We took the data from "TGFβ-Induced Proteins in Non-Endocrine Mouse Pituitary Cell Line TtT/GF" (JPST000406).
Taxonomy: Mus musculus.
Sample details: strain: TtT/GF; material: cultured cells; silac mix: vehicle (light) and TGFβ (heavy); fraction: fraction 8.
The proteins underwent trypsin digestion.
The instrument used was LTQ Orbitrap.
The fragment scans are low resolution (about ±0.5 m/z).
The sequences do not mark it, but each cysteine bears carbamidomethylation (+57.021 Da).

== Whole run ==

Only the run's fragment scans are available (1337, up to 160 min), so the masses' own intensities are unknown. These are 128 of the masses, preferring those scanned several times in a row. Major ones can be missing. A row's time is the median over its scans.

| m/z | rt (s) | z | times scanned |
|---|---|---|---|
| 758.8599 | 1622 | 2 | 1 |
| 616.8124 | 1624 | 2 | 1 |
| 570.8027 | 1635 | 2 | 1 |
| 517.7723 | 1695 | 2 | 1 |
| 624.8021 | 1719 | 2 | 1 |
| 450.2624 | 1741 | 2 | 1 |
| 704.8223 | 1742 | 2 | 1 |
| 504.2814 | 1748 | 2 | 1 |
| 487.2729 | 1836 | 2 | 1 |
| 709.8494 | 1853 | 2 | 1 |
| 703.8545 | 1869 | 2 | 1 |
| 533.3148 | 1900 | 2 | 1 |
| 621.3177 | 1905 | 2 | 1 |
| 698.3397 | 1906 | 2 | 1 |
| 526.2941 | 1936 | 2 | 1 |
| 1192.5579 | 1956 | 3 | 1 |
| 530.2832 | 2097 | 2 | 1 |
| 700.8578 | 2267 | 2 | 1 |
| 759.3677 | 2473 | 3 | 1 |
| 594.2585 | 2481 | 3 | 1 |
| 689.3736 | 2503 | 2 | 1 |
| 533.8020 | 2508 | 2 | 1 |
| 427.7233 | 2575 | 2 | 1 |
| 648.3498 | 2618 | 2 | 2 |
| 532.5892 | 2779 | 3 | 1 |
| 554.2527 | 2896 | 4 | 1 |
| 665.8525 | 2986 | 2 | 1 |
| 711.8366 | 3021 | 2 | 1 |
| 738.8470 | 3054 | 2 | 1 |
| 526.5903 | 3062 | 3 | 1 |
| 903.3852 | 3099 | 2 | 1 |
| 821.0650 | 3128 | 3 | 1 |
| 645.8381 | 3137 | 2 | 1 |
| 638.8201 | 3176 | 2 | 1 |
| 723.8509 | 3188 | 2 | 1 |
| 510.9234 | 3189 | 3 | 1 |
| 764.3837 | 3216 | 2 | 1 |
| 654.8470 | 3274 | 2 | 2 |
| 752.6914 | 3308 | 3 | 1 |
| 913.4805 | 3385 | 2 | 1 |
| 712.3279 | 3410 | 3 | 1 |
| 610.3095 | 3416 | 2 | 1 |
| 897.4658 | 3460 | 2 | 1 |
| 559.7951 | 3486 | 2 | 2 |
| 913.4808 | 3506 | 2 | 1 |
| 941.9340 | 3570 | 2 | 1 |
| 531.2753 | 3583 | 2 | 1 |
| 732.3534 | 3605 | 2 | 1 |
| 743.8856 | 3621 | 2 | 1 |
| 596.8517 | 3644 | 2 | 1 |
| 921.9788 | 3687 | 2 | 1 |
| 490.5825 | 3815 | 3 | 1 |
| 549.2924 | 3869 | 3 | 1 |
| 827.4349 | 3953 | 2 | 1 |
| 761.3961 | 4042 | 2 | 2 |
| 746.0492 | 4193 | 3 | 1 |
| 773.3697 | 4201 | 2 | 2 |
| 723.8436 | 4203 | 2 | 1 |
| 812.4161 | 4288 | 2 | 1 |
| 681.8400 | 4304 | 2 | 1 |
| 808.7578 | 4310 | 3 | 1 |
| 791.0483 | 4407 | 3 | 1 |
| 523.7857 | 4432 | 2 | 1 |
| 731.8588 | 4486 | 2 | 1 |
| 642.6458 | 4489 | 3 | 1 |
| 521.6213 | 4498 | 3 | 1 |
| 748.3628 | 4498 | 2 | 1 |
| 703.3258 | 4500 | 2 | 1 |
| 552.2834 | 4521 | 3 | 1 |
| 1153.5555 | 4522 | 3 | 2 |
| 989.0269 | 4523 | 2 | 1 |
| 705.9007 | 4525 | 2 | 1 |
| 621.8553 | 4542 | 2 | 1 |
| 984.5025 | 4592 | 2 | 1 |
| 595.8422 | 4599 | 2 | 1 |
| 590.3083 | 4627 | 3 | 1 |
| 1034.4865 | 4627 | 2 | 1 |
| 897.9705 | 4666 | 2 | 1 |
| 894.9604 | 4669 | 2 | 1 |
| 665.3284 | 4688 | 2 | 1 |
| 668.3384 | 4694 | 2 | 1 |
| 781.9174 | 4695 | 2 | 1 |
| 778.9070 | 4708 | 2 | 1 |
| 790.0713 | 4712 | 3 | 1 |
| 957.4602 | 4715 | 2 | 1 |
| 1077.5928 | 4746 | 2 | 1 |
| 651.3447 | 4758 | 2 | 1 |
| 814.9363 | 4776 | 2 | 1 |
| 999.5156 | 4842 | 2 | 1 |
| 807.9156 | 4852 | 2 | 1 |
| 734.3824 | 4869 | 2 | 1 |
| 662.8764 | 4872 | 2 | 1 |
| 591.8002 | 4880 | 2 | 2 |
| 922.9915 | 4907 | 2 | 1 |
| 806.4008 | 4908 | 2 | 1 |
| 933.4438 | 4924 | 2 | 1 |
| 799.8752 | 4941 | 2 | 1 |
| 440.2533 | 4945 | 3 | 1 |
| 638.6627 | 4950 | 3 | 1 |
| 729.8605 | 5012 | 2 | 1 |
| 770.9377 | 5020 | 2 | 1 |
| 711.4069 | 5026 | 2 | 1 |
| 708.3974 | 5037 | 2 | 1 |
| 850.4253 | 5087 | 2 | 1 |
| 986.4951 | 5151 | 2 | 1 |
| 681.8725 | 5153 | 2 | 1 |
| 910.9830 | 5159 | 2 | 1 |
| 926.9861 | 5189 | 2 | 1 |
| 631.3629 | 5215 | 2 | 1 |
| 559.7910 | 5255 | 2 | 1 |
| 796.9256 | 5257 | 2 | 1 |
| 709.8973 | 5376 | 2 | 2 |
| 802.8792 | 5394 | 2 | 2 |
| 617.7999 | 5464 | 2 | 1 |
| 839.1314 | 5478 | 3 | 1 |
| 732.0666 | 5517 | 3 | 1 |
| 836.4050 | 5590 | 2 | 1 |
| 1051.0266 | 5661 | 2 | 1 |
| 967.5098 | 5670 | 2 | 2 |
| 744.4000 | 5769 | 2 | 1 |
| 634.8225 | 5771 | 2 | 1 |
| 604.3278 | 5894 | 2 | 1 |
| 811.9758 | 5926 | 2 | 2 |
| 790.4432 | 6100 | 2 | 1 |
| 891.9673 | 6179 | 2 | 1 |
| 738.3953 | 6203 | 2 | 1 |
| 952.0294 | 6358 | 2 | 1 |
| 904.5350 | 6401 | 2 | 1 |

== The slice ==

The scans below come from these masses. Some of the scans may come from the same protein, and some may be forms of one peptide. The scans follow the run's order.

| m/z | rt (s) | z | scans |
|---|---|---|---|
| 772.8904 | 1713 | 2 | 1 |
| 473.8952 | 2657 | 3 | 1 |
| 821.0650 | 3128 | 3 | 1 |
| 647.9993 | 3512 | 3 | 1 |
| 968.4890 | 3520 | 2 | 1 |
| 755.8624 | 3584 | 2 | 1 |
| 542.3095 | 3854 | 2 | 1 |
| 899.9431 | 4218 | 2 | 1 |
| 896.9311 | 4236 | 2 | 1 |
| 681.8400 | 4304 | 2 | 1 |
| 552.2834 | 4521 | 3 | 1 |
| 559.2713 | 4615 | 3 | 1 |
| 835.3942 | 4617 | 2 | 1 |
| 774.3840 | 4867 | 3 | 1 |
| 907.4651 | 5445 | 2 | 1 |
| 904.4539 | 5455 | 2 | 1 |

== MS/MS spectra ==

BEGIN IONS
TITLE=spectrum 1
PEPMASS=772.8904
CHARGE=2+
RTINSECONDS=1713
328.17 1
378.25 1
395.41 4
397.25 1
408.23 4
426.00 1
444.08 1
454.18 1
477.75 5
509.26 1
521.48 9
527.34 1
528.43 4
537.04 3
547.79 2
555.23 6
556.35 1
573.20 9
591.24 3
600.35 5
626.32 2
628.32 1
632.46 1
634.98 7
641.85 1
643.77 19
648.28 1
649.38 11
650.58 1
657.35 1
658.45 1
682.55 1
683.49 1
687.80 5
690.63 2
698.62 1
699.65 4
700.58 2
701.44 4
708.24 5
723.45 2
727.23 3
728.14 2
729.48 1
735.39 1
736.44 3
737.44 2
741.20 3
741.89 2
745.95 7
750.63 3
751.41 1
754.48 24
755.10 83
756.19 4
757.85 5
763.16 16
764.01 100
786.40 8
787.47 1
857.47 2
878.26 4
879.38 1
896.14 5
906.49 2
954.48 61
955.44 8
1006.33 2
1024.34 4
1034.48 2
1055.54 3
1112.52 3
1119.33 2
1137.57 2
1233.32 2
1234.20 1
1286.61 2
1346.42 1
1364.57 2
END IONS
Plausible peptides: {"EESSGTPAHQLNLR(+6.02)": "99%"}
From: Fermitin family homolog 2 (Fermt2, Q8CIB5)
Fragment annotation:
764.01 → p-H2O++
954.48 → y8+
643.77 → y12++
649.38 → y5+
573.20 → b6-H2O+
521.48 → y4+
955.44 → y8+ iso1
786.40 → y6+
708.24 → y13++
477.75 → y8++
600.35 → y11++
408.23 → y3+
528.43 → y9++
878.26 → b9-H2O+
1024.34 → b10+
591.24 → b6+
1112.52 → y10+
741.20 → b8-H2O+
1055.54 → y9+
1006.33 → b10-H2O+
1364.57 → b13+
857.47 → y7+
787.47 → y6+ iso1
650.58 → y5+ iso1
879.38 → b9-H2O+ iso1

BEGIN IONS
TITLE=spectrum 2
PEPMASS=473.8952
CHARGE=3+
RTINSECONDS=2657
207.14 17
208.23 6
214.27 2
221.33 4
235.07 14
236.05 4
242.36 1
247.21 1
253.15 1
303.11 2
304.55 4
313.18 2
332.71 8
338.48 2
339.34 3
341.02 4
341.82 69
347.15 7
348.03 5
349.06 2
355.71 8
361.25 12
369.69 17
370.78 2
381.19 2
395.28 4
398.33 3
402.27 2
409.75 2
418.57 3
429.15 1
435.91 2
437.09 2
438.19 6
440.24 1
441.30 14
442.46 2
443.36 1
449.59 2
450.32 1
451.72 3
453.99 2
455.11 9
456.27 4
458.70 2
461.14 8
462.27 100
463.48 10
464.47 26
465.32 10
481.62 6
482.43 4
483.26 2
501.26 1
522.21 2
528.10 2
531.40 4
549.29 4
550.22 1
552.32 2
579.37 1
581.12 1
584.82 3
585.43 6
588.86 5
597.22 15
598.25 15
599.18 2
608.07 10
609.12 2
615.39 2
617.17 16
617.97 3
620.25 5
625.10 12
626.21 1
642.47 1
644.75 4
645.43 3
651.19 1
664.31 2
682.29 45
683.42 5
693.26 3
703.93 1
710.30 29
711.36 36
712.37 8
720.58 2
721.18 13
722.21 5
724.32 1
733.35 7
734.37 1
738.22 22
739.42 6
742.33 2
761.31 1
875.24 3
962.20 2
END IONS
Plausible peptides: {"WGDEHIPGSPYR(+6.02)": "99%"}
From: Filamin-A (Flna, Q8BTM8)
Fragment annotation:
341.82 → y6++
682.29 → y6+
738.22 → b6+
369.69 → b6++
617.17 → y11++
597.22 → a5+
441.30 → y3+
625.10 → b5+
683.42 → y6+ iso1
620.25 → b11++
588.86 → y10++
531.40 → y9++
398.33 → y7++
528.10 → y4+
442.46 → y3+ iso1
626.21 → b5+ iso1

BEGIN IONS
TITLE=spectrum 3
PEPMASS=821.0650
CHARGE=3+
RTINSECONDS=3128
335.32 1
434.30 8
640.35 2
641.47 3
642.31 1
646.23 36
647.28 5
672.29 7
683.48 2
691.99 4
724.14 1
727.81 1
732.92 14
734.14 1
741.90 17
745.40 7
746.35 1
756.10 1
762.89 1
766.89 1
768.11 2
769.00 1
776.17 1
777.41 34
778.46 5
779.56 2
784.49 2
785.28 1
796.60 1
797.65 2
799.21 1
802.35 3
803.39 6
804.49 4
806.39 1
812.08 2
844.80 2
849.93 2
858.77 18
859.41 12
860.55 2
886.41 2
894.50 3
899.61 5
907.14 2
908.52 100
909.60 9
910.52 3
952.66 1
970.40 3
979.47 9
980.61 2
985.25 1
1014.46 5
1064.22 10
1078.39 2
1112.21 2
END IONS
Plausible peptides: {"THIQDNHDGTYTVAYVPDVPGR(+6.02)": "90%"}
From: Filamin-A (Flna, Q8BTM8)
Fragment annotation:
908.52 → y8+
646.23 → y6+
777.41 → b14++
858.77 → b15++
732.92 → b13-H2O++
1064.22 → b19++
909.60 → y8+ iso1
979.47 → y9+
434.30 → y4+
672.29 → y12++
745.40 → y7+
647.28 → y6+ iso1
1014.46 → b18++
849.93 → b15-H2O++
980.61 → y9+ iso1
746.35 → y7+ iso1

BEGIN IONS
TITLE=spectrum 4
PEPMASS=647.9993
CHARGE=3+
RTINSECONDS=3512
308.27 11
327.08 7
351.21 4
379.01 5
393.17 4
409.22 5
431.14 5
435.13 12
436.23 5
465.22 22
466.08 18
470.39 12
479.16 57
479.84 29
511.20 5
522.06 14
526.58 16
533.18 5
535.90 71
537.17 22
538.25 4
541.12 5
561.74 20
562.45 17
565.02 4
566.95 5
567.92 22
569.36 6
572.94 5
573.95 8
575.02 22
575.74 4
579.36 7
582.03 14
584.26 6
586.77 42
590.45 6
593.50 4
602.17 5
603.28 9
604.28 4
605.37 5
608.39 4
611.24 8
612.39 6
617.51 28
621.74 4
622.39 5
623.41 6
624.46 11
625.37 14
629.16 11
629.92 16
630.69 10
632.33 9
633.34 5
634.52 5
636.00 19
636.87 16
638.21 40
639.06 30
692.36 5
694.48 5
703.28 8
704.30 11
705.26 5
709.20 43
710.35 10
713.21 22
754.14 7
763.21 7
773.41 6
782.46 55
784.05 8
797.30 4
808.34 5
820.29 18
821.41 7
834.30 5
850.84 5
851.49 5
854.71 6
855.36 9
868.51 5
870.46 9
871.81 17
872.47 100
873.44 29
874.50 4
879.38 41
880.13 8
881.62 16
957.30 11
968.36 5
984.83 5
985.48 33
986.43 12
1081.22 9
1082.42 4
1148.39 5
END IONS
Plausible peptides: {"ALGHGVDLGHIYGDNLER(+6.02)": "99%"}
From: Prostaglandin G/H synthase 1 (Ptgs1, P22437)
Fragment annotation:
872.47 → y7+ or b17-H2O++
535.90 → b11++
479.16 → b10++
782.46 → y14++
709.20 → y6+
586.77 → y16+++
879.38 → y16++
985.48 → y8+
617.51 → b12++
537.17 → y4+
561.74 → y9++
820.29 → b9+
881.62 → b17++
522.06 → y14+++
986.43 → y8+ iso1
624.46 → y17+++
704.30 → y12++
957.30 → b10+
710.35 → y6+ iso1
870.46 → y16-H2O++
703.28 → b14++
763.21 → b8+
821.41 → b9+ iso1
379.01 → b4+
850.84 → y15++
968.36 → y8-NH3+
538.25 → y4+ iso1

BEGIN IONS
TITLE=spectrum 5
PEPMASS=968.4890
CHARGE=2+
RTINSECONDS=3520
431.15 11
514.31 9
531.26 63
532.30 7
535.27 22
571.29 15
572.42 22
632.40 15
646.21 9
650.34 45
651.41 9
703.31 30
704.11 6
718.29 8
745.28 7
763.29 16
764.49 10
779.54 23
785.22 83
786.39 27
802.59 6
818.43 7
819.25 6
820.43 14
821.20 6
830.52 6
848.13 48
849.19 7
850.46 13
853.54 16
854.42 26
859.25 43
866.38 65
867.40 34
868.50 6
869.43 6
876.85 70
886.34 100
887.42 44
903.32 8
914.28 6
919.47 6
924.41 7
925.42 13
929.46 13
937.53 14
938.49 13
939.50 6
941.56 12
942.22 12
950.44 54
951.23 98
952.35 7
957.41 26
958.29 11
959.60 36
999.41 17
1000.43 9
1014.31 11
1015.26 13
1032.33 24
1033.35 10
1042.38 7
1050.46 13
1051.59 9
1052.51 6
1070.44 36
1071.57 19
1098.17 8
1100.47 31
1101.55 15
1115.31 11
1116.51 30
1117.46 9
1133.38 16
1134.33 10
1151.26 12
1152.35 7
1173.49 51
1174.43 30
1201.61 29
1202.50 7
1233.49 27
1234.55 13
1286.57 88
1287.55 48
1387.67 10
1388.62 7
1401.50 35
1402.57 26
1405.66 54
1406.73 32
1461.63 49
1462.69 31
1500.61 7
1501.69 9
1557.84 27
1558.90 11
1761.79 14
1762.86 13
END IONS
Against scan 4, the neutral mass is about 6.01 Da lighter. The peaks in common include that scan's b8+, b9+ and b10+. Moved by the same mass, divided by the ion's charge: that scan's y4+ to 531.26, y6+ to 703.31, y14++ to 779.54, y15++ to 848.13, y16++ to 876.85.
Plausible peptides: {"ALGHGVDLGHIYGDNLER": "99%"}
From: Prostaglandin G/H synthase 1 (Ptgs1, P22437)
Fragment annotation:
1286.57 → y11+
876.85 → y16++
866.38 → y7+
531.26 → y4+
1405.66 → b14+
1173.49 → y10+
848.13 → y15++
1287.55 → y11+ iso1
650.34 → b7+
959.60 → p-H2O++
1070.44 → b11+
1401.50 → y12+
867.40 → y7+ iso1
1406.73 → b14+ iso1
1116.51 → y9+
703.31 → y6+
1174.43 → y10+ iso1
1233.49 → b12+
1557.84 → y14+
1402.57 → y12+ iso1
957.41 → b10+
779.54 → y14++
535.27 → b6+
1071.57 → b11+ iso1
763.29 → b8+
820.43 → b9+
1761.79 → b17+
1762.86 → b17+ iso1
1234.55 → b12+ iso1
929.46 → a10+
958.29 → b10+ iso1
1558.90 → y14+ iso1
1387.67 → b14-H2O+
1501.69 → b15-H2O+
1117.46 → y9+ iso1
651.41 → b7+ iso1
646.21 → y5+
514.31 → y4-NH3+
1388.62 → b14-H2O+ iso1
1500.61 → y13+
745.28 → b8-H2O+
532.30 → y4+ iso1
704.11 → y6+ iso1

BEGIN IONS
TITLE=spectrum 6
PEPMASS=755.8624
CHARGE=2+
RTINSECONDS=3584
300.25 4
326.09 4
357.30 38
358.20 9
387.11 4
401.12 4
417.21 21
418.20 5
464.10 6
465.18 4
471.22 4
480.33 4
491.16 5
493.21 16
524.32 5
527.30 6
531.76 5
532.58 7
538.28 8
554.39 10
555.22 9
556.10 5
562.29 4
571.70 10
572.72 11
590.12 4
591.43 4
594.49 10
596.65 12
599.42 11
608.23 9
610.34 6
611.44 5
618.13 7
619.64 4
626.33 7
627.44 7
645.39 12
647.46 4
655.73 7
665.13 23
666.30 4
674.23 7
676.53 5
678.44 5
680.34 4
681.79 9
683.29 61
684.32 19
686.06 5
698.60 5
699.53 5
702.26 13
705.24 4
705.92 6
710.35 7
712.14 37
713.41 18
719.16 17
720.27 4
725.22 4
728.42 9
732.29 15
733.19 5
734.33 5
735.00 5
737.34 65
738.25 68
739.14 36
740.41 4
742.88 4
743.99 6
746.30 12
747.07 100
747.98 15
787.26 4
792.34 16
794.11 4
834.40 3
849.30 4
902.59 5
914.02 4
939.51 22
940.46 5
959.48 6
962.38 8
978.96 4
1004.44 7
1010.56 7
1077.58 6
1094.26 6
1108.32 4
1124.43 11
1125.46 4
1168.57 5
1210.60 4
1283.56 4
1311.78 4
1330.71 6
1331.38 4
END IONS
Plausible peptides: {"CPENAFFLDHVR(+6.02)": "99%"}
From: Unconventional myosin-Ic (Myo1c, Q9WTI7)
Fragment annotation:
747.07 → p-H2O++
939.51 → y7+
417.21 → y3+
719.16 → b6+
792.34 → y6+
702.26 → b6-NH3+
645.39 → y5+
1124.43 → y9+
962.38 → b8-NH3+
1010.56 → y8+
1094.26 → b9+
418.20 → y3+ iso1
940.46 → y7+ iso1
1125.46 → y9+ iso1
849.30 → b7-NH3+
720.27 → b6+ iso1
387.11 → b3+

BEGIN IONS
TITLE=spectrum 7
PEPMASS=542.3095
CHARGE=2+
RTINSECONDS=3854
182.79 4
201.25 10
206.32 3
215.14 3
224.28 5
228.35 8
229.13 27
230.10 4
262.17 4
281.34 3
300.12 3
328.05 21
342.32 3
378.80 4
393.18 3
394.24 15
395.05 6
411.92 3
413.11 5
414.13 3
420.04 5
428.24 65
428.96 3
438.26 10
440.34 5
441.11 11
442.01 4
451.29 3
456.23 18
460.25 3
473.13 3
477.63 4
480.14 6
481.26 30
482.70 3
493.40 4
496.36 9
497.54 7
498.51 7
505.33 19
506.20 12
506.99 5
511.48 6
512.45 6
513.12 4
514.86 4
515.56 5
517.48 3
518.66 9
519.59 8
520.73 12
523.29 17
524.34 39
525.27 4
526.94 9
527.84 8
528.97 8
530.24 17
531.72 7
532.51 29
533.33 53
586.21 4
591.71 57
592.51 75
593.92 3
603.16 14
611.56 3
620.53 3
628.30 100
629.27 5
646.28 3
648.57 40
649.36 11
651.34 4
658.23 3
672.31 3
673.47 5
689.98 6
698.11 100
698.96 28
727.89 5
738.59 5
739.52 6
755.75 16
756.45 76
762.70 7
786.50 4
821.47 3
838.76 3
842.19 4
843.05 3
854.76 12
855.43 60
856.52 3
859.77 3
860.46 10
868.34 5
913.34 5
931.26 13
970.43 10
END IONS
Plausible peptides: {"LDVQFSGLAK(+6.02)": "99%"}
From: Filamin-A (Flna, Q8BTM8)
Fragment annotation:
628.30 → y6+
756.45 → y7+
428.24 → y8++ or a4+
855.43 → y8+
533.33 → p-H2O++
481.26 → y5+
229.13 → b2+
328.05 → b3+
456.23 → b4+
394.24 → y4+
603.16 → b5+
931.26 → b9+
438.26 → b4-H2O+
201.25 → a2+
970.43 → y9+
860.46 → b8+
629.27 → y6+ iso1
913.34 → b9-H2O+
586.21 → b5-NH3+
856.52 → y8+ iso1
672.31 → b6-H2O+
300.12 → a3+

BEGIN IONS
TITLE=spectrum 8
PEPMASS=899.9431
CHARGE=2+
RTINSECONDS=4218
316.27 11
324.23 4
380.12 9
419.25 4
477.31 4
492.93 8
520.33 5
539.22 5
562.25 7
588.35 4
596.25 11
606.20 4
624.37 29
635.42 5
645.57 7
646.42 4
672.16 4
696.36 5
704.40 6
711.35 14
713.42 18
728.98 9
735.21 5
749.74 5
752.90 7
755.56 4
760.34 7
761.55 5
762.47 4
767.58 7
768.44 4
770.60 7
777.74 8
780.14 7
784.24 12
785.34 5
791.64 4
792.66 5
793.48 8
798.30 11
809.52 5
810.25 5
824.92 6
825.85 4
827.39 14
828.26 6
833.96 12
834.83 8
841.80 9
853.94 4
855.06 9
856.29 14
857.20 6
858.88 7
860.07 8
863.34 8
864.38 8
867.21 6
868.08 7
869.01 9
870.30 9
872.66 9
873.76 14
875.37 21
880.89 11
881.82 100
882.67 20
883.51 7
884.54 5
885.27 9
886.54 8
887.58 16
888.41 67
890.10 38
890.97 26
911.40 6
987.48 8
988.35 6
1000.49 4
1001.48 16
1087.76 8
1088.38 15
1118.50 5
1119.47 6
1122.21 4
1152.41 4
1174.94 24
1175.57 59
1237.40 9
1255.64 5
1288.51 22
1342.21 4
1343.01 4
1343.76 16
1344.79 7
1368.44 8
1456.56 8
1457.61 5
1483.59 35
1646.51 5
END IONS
Plausible peptides: {"MLEHLSSLPTQMDYK(+6.02)": "99%"}
From: Signal peptidase complex subunit 1 (Spcs1, Q9D958)
Fragment annotation:
888.41 → y7+
1175.57 → y10+
1483.59 → b13+
624.37 → b5+
1288.51 → y11+
713.42 → y12++
1001.48 → y8+
1088.38 → y9+
711.35 → b6+
316.27 → y2+
798.30 → b7+
596.25 → a5+
870.30 → y7-H2O+
1237.40 → b11+
1368.44 → b12+
562.25 → y4+
911.40 → b8+
606.20 → b5-H2O+
588.35 → y10++

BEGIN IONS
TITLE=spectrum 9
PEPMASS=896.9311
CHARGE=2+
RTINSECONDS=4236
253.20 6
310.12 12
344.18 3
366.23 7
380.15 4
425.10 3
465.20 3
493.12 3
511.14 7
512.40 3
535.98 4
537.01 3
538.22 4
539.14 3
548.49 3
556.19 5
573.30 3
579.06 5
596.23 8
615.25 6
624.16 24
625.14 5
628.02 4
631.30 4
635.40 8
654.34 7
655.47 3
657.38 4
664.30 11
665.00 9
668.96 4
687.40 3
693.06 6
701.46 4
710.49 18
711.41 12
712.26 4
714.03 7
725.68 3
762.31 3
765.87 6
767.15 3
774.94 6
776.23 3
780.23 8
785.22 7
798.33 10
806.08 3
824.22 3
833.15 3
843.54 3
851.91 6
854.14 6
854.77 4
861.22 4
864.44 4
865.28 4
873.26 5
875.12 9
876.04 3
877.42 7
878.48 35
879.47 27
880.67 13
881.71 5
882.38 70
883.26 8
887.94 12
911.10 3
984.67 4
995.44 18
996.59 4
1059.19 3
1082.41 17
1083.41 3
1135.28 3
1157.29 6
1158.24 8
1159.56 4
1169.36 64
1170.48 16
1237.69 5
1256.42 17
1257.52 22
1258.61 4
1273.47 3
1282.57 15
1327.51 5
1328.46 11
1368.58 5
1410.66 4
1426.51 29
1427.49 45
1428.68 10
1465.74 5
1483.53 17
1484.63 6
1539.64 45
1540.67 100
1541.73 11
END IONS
Relative to scan 8, this peptide measures about 6.02 Da lighter. Recurring here: scan 8's b5+, b7+, b11+, b12+ and b13+. Moved by the same mass: that scan's y2+ to 310.12, y4+ to 556.19, y7+ to 882.38, y8+ to 995.44, y9+ to 1082.41.
Plausible peptides: {"MLEHLSSLPTQMDYK": "99%"}
From: Signal peptidase complex subunit 1 (Spcs1, Q9D958)
Fragment annotation:
882.38 → y7+
1169.36 → y10+
624.16 → b5+
995.44 → y8+
710.49 → y12++
1082.41 → y9+
1483.53 → b13+
1170.48 → y10+ iso1
1282.57 → y11+
310.12 → y2+
887.94 → p-H2O++
798.33 → b7+
780.23 → b7-H2O+
596.23 → a5+
883.26 → y7+ iso1
785.22 → y6+
511.14 → b4+
1484.63 → b13+ iso1
556.19 → y4+
625.14 → b5+ iso1
1237.69 → b11+
1465.74 → b13-H2O+
1368.58 → b12+
864.44 → y7-H2O+
996.59 → y8+ iso1
538.22 → y4-H2O+
1083.41 → y9+ iso1
425.10 → y3+
493.12 → b4-H2O+

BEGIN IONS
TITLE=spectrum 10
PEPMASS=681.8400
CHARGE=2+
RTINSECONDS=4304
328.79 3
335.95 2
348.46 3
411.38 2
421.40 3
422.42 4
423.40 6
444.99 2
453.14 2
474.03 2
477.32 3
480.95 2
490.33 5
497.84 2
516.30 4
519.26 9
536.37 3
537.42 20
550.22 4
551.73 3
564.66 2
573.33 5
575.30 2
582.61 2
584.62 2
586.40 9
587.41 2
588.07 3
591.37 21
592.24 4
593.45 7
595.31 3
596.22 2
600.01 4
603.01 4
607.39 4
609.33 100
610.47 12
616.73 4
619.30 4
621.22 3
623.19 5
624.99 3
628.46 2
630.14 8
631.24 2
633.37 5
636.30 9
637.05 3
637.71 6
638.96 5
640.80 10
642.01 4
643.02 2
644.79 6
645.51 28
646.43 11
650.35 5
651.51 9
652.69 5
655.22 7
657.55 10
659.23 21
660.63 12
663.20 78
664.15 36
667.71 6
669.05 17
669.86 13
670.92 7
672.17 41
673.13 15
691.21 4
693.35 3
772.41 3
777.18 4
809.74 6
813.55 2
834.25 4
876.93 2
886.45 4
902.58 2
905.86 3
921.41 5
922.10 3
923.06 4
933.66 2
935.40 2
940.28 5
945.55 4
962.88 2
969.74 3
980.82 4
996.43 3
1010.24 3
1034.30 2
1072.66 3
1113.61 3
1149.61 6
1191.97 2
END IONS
Plausible peptides: {"NVDLSTFYQNR(+6.02)": "45%"}
From: Mitochondrial import receptor subunit TOM70 (Tomm70, Q9CZW5), if the peptide is right
Fragment annotation:
586.40 → y4+
1149.61 → y9+
921.41 → y7+
587.41 → y4+ iso1

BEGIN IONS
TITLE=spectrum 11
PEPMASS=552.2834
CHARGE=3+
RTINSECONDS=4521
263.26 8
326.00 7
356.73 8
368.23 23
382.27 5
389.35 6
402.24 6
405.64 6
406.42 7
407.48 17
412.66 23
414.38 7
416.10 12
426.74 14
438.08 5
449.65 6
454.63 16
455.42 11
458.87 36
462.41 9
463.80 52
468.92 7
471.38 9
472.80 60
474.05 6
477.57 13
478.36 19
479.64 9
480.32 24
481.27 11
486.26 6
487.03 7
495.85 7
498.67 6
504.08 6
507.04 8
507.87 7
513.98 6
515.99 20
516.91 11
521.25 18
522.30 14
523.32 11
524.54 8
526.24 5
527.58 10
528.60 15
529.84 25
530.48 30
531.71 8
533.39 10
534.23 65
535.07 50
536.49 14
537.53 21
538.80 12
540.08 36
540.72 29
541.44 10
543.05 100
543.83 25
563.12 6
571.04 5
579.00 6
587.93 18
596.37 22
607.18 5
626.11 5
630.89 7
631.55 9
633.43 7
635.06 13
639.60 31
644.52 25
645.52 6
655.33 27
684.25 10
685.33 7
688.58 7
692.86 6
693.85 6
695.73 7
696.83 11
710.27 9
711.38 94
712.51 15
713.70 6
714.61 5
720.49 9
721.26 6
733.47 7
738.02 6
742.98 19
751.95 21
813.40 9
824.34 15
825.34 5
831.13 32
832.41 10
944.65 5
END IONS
Plausible peptides: {"STSHVATFLDDLSQK(+6.02)": "99%"}
From: Neurolysin, mitochondrial (Nln, Q91YP2)
Fragment annotation:
711.38 → y6+
472.80 → b9++
463.80 → b9-H2O++
530.48 → b10++
644.52 → b12++
368.23 → y3+
412.66 → y7++
596.37 → y5+
751.95 → b14++
587.93 → b11++
824.34 → y7+
712.51 → y6+ iso1
684.25 → b7+
486.26 → y8++
825.34 → y7+ iso1

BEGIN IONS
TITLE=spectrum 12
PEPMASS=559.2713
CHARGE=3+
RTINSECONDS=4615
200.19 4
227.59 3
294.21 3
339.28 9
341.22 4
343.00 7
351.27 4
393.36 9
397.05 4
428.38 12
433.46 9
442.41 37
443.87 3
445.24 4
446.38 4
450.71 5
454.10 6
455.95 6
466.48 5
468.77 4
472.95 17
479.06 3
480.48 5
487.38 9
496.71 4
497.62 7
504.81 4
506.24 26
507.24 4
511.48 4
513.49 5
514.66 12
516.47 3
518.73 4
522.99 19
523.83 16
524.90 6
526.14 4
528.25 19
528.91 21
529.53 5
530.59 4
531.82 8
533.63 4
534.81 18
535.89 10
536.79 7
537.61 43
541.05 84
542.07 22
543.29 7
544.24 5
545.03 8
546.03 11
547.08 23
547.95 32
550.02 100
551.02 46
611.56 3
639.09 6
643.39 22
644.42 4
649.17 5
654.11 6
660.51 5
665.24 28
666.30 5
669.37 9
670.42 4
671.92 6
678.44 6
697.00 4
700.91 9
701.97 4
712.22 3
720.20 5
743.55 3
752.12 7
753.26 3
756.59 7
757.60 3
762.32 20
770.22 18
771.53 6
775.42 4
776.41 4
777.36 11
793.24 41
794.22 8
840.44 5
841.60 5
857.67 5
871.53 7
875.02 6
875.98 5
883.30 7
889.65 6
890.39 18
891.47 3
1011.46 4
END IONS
Plausible peptides: {"EHIMQMLQNPDWK(+6.02)": "99%"}
From: Importin-5 (Ipo5, Q8BKC5)
Fragment annotation:
793.24 → y6+
442.41 → b7++
665.24 → y5+
506.24 → b8++
762.32 → b12++
770.22 → b6+
339.28 → y2+
669.37 → b11++
794.22 → y6+ iso1
883.30 → b7+
639.09 → b5+
454.10 → y3+
666.30 → y5+ iso1
1011.46 → b8+

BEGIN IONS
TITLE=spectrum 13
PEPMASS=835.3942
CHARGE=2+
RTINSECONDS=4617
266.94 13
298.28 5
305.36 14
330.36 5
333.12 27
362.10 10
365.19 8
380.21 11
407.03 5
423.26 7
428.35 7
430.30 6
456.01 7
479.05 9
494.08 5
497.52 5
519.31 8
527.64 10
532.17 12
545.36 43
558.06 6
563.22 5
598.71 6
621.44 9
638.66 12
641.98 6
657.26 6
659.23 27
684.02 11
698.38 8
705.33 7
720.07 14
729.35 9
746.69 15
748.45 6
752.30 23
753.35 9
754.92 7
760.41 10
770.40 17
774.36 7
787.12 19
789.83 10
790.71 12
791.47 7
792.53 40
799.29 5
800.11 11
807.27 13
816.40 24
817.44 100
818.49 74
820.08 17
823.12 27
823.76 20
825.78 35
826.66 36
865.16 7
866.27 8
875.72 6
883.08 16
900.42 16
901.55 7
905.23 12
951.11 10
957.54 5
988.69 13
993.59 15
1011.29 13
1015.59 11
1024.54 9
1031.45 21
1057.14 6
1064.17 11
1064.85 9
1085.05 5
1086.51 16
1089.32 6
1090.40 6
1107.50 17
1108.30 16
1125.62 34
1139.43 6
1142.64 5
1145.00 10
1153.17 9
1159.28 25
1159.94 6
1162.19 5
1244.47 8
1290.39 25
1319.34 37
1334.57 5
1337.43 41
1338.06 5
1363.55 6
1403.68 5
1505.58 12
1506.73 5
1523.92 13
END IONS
Against scan 12, the neutral mass is about 6.02 Da lighter. The peaks in common include scan 12's b8+. Moved by the same mass: that scan's y2+ to 333.12, y5+ to 659.23, y6+ to 787.12.
Plausible peptides: {"EHIMQMLQNPDWK": "99%"}
From: Importin-5 (Ipo5, Q8BKC5)
Fragment annotation:
545.36 → y4+
1337.43 → b11+
826.66 → p-H2O++
1125.62 → b9+
333.12 → y2+
659.23 → y5+
1290.39 → y10+
1159.28 → y9+
752.30 → b6-H2O+
1031.45 → y8+
787.12 → y6+
770.40 → b6+ or y6-NH3+
1107.50 → b9-H2O+
900.42 → y7+
266.94 → b2+
1011.29 → b8+
1505.58 → b12-H2O+
380.21 → b3+
362.10 → b3-H2O+
753.35 → b6-H2O+ iso1
866.27 → b7-NH3+
901.55 → y7+ iso1
1403.68 → y11+
1506.73 → b12-H2O+ iso1

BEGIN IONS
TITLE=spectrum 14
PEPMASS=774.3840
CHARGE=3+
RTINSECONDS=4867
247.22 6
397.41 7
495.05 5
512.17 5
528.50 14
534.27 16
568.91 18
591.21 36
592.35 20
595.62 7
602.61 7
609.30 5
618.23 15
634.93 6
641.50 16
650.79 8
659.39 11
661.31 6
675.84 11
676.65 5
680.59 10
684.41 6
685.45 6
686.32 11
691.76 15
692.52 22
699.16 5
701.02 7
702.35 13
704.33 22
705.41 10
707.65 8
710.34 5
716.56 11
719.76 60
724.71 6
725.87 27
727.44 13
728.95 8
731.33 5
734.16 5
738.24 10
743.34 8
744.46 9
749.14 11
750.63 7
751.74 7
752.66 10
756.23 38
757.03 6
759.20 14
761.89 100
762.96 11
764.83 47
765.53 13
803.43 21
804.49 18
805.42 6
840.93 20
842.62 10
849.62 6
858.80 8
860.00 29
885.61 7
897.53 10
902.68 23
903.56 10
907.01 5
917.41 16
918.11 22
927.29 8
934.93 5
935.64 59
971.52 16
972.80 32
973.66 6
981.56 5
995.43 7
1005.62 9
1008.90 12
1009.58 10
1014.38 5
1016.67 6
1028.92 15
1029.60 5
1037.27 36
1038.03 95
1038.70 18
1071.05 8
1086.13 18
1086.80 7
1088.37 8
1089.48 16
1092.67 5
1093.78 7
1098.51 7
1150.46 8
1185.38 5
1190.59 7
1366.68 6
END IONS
Plausible peptides: {"FVLQDGAHHMVDSNEISFIR(+6.02)": "99%"}
From: Elongation factor G, mitochondrial (Gfm1, Q8K0D5)
Fragment annotation:
1038.03 → y18++
719.76 → b13++
860.00 → y15++
692.52 → y18+++
840.93 → b15++
568.91 → b10++
971.52 → y8+
917.41 → y16++
641.50 → y5+
618.23 → b11++
528.50 → y4+
727.44 → y12++
675.84 → b12++
897.53 → b16++
1005.62 → b9+ or b18-H2O++
1071.05 → b19++
247.22 → b2+
981.56 → y17++
731.33 → b7+
1014.38 → b18++

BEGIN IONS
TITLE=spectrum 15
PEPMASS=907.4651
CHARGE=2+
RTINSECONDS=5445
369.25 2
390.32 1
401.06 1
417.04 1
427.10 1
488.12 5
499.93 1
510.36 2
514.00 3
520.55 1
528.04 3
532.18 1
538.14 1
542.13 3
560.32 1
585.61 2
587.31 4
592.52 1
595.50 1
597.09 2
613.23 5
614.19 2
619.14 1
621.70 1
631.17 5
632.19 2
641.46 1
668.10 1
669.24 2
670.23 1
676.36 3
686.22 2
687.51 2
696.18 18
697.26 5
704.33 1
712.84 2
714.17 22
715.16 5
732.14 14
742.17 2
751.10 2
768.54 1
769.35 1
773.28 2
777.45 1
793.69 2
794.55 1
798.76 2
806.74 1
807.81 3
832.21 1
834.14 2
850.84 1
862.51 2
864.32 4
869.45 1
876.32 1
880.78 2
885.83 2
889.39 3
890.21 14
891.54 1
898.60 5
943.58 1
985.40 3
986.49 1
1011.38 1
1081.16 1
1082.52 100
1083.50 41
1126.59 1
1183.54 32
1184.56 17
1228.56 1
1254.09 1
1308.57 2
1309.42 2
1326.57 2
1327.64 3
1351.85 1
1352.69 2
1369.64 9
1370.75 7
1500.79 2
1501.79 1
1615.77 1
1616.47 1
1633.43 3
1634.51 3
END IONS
Plausible peptides: {"VTIMWTPPDSVVSGYR(+6.02)": "99%"}
From: Fibronectin (Fn1, P11276)
Fragment annotation:
1082.52 → y10+
1083.50 → y10+ iso1
1183.54 → y11+
714.17 → b6-H2O+
1184.56 → y11+ iso1
732.14 → b6+
1369.64 → y12+
1370.75 → y12+ iso1
613.23 → b5-H2O+
488.12 → y4+
715.16 → b6-H2O+ iso1
631.17 → b5+
587.31 → y5+
985.40 → y9+
676.36 → y12-H2O++
1308.57 → b12-H2O+
632.19 → b5+ iso1
1500.79 → y13+
751.10 → y13++
669.24 → y6-NH3+
614.19 → b5-H2O+ iso1
1309.42 → b12-H2O+ iso1
986.49 → y9+ iso1
1501.79 → y13+ iso1
670.23 → y6-NH3+ iso1

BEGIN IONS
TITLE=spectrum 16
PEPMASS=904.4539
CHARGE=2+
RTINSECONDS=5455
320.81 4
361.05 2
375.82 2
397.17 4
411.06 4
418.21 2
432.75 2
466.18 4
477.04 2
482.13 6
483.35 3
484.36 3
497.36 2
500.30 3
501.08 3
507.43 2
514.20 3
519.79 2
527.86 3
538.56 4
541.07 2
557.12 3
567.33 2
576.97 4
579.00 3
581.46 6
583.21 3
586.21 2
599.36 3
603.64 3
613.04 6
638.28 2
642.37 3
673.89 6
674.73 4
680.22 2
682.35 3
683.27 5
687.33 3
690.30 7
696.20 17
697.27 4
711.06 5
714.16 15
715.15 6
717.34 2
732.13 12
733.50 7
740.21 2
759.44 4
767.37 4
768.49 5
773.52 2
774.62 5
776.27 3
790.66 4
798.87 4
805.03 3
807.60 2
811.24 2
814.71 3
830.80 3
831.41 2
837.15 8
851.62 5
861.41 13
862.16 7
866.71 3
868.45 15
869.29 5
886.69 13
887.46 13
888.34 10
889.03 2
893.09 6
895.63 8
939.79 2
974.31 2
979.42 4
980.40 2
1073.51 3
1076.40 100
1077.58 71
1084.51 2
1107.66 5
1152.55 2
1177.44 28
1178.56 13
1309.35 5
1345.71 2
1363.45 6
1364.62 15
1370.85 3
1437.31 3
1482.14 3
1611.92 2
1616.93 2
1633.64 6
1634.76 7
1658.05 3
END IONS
Relative to scan 15, the neutral mass is about 6.02 Da lighter. The peaks in common include scan 15's b6+. Shifted by that mass: that scan's y4+ to 482.13, y9+ to 979.42, y10+ to 1076.40, y11+ to 1177.44, y12+ to 1363.45.
Plausible peptides: {"VTIMWTPPDSVVSGYR": "99%"}
From: Fibronectin (Fn1, P11276)
Fragment annotation:
1076.40 → y10+
1077.58 → y10+ iso1
1177.44 → y11+
714.16 → b6-H2O+
1178.56 → y11+ iso1
732.13 → b6+
1634.76 → b15+ iso1
1633.64 → b15+
1363.45 → y12+
715.15 → b6-H2O+ iso1
482.13 → y4+
767.37 → y7+
979.42 → y9+
811.24 → b7-H2O+
980.40 → y9+ iso1
680.22 → y6+

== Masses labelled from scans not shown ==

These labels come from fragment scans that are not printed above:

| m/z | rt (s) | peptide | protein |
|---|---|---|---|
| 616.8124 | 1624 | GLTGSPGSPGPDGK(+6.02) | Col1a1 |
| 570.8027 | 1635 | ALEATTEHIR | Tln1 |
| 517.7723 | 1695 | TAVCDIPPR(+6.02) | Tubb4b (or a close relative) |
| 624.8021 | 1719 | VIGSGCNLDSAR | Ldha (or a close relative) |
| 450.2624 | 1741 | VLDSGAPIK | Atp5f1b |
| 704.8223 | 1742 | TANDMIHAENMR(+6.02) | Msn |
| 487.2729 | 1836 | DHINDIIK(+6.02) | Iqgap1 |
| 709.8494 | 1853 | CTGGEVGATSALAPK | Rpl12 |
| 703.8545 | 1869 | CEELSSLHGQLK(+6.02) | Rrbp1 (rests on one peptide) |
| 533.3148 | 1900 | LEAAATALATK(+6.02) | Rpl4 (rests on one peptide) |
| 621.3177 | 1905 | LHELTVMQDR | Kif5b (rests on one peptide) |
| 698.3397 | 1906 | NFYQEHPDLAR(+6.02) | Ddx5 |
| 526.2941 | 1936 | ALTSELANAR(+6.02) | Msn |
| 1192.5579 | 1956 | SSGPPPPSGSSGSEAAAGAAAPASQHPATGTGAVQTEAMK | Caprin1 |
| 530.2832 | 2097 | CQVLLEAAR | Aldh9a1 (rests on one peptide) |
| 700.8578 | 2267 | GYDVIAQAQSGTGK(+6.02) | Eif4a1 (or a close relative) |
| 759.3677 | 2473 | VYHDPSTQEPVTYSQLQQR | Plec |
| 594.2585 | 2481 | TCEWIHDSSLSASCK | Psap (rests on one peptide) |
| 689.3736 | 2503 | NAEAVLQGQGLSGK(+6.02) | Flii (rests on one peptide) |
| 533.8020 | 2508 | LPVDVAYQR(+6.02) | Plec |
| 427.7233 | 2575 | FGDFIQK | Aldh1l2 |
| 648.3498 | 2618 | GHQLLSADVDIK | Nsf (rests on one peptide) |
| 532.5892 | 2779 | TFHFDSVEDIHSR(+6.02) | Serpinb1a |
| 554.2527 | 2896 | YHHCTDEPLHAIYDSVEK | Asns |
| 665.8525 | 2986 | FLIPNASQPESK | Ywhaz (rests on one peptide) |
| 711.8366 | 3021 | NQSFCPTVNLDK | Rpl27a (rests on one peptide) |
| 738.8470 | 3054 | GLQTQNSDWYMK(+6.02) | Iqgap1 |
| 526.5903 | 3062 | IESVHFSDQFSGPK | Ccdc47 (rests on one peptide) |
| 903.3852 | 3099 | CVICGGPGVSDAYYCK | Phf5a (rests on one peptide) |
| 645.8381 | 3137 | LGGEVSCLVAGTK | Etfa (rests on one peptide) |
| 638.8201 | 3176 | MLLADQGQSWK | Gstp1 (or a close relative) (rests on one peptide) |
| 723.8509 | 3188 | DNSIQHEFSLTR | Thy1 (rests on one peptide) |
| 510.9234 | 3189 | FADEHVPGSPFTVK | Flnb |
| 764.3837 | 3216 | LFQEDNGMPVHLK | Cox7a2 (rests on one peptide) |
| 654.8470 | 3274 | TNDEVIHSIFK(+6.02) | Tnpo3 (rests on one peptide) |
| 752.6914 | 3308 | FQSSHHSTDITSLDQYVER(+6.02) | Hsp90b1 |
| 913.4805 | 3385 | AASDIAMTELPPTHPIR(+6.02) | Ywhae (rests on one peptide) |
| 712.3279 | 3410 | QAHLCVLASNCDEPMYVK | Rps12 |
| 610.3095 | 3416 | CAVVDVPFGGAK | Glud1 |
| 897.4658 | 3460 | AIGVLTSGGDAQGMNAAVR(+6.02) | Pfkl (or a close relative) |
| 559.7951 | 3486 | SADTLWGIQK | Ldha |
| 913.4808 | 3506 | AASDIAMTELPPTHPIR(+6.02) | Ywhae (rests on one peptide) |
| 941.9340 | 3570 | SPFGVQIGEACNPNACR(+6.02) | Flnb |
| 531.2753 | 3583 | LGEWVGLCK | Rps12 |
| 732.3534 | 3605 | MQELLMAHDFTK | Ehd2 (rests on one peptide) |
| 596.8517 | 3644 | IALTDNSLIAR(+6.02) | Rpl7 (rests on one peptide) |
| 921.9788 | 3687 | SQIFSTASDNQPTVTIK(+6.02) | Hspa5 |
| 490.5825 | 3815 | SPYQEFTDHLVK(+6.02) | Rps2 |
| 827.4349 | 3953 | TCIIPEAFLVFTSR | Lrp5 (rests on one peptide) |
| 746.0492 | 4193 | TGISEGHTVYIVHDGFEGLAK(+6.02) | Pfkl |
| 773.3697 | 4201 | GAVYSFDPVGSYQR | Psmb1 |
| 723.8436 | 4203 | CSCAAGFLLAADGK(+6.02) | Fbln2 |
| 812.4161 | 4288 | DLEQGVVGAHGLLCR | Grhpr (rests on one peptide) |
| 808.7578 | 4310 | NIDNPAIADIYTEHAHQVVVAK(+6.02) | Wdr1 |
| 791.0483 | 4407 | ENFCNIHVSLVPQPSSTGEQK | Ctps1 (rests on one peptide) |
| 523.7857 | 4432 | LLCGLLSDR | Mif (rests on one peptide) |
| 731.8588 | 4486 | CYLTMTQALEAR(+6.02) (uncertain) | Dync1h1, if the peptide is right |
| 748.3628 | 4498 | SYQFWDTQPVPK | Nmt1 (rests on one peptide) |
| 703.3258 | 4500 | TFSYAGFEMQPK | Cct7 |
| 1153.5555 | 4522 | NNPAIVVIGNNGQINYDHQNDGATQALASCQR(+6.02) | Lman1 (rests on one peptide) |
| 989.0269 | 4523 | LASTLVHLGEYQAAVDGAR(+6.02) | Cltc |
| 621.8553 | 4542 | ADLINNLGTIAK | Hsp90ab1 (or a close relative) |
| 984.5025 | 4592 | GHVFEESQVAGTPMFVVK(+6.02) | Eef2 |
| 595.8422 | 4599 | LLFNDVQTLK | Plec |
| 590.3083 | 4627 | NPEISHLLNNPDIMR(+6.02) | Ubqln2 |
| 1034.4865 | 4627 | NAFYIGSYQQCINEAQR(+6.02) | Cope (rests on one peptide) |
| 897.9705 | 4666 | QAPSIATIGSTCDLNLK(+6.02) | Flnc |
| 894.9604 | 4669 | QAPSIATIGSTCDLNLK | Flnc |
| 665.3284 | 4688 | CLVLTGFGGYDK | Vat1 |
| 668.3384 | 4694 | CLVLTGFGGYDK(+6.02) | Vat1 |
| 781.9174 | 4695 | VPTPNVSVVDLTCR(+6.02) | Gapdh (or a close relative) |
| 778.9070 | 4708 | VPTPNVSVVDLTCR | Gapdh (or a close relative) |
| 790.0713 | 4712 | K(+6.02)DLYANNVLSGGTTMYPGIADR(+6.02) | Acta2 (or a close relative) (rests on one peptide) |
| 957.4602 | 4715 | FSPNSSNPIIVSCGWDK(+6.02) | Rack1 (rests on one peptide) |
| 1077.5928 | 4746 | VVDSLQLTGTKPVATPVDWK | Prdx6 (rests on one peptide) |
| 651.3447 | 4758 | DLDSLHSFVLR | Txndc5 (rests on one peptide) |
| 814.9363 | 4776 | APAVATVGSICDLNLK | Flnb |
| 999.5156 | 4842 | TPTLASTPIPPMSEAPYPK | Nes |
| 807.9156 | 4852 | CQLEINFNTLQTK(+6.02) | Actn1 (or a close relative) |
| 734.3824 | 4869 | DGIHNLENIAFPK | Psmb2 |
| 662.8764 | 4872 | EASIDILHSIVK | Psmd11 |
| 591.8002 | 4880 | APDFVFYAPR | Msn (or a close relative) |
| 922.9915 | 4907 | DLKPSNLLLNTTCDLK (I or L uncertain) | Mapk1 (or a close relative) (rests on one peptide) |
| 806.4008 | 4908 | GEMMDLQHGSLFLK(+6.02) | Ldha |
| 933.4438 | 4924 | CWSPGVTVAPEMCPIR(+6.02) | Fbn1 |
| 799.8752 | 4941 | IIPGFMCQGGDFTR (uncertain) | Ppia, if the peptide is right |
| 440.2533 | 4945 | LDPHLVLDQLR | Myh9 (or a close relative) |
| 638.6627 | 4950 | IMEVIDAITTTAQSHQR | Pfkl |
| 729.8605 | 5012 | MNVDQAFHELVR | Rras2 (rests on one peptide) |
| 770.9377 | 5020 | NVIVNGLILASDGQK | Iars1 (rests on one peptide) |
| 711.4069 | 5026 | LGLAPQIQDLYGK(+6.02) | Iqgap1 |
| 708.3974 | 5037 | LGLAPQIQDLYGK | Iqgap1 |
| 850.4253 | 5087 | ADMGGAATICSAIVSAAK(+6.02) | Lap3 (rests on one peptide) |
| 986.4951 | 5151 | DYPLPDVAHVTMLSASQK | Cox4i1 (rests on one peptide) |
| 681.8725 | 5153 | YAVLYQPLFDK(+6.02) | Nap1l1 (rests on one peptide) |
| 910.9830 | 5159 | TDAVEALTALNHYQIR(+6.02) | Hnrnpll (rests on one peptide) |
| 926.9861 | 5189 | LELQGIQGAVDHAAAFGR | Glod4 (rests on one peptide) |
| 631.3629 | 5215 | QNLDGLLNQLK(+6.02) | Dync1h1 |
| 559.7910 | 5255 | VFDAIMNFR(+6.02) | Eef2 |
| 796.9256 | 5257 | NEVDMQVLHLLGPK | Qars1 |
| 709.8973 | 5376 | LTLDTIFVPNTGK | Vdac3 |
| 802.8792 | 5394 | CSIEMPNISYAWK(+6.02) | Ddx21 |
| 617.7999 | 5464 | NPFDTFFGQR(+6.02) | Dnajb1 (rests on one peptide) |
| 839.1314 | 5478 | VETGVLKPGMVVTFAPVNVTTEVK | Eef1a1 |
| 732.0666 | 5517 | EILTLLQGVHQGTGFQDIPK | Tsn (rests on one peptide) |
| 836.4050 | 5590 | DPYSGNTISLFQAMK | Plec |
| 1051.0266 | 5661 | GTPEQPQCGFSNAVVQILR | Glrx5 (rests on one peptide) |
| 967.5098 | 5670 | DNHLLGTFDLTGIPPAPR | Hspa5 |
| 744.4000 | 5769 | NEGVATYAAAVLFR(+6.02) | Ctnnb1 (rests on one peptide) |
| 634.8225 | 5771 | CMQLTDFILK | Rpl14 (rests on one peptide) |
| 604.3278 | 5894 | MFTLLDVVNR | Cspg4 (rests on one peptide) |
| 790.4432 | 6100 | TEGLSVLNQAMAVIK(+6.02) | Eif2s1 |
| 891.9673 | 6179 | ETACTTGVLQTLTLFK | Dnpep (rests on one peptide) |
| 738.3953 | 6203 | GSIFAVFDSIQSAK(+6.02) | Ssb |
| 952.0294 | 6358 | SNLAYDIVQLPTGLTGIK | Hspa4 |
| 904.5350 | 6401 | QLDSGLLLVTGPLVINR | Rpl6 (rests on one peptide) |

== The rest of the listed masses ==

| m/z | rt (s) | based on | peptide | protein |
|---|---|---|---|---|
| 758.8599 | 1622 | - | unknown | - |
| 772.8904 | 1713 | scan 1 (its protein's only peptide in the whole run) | EESSGTPAHQLNLR(+6.02) | Fermt2 (rests on one peptide) |
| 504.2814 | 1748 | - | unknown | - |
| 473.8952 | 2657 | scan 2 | WGDEHIPGSPYR(+6.02) | Flna |
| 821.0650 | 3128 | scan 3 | THIQDNHDGTYTVAYVPDVPGR(+6.02) | Flna |
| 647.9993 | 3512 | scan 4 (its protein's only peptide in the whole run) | ALGHGVDLGHIYGDNLER(+6.02) | Ptgs1 (rests on one peptide) |
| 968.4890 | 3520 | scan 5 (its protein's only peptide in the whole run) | ALGHGVDLGHIYGDNLER | Ptgs1 (rests on one peptide) |
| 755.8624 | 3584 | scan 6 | CPENAFFLDHVR(+6.02) | Myo1c |
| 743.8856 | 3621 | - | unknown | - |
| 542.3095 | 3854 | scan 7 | LDVQFSGLAK(+6.02) | Flna |
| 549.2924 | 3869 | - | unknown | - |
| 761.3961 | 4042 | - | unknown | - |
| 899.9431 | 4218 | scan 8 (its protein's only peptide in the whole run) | MLEHLSSLPTQMDYK(+6.02) | Spcs1 (rests on one peptide) |
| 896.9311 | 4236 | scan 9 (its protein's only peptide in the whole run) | MLEHLSSLPTQMDYK | Spcs1 (rests on one peptide) |
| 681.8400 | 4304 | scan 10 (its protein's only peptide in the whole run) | NVDLSTFYQNR(+6.02) (only a guess) | Tomm70, if the peptide is right (rests on one peptide) |
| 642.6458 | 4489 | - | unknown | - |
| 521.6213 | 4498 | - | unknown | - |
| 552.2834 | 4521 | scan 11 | STSHVATFLDDLSQK(+6.02) | Nln |
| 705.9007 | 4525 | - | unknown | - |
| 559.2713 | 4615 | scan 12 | EHIMQMLQNPDWK(+6.02) | Ipo5 |
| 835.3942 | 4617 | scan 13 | EHIMQMLQNPDWK | Ipo5 |
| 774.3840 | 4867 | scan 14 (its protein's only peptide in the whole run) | FVLQDGAHHMVDSNEISFIR(+6.02) | Gfm1 (rests on one peptide) |
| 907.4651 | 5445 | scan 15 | VTIMWTPPDSVVSGYR(+6.02) | Fn1 |
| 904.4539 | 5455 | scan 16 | VTIMWTPPDSVVSGYR | Fn1 |
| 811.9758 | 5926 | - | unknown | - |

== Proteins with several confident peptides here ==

- Scans 2, 3 and 7: 3 peptides of Filamin-A (Flna, Q8BTM8). These scans cover residues 907-916, 1594-1615 and 2632-2643 of its 2647 residues.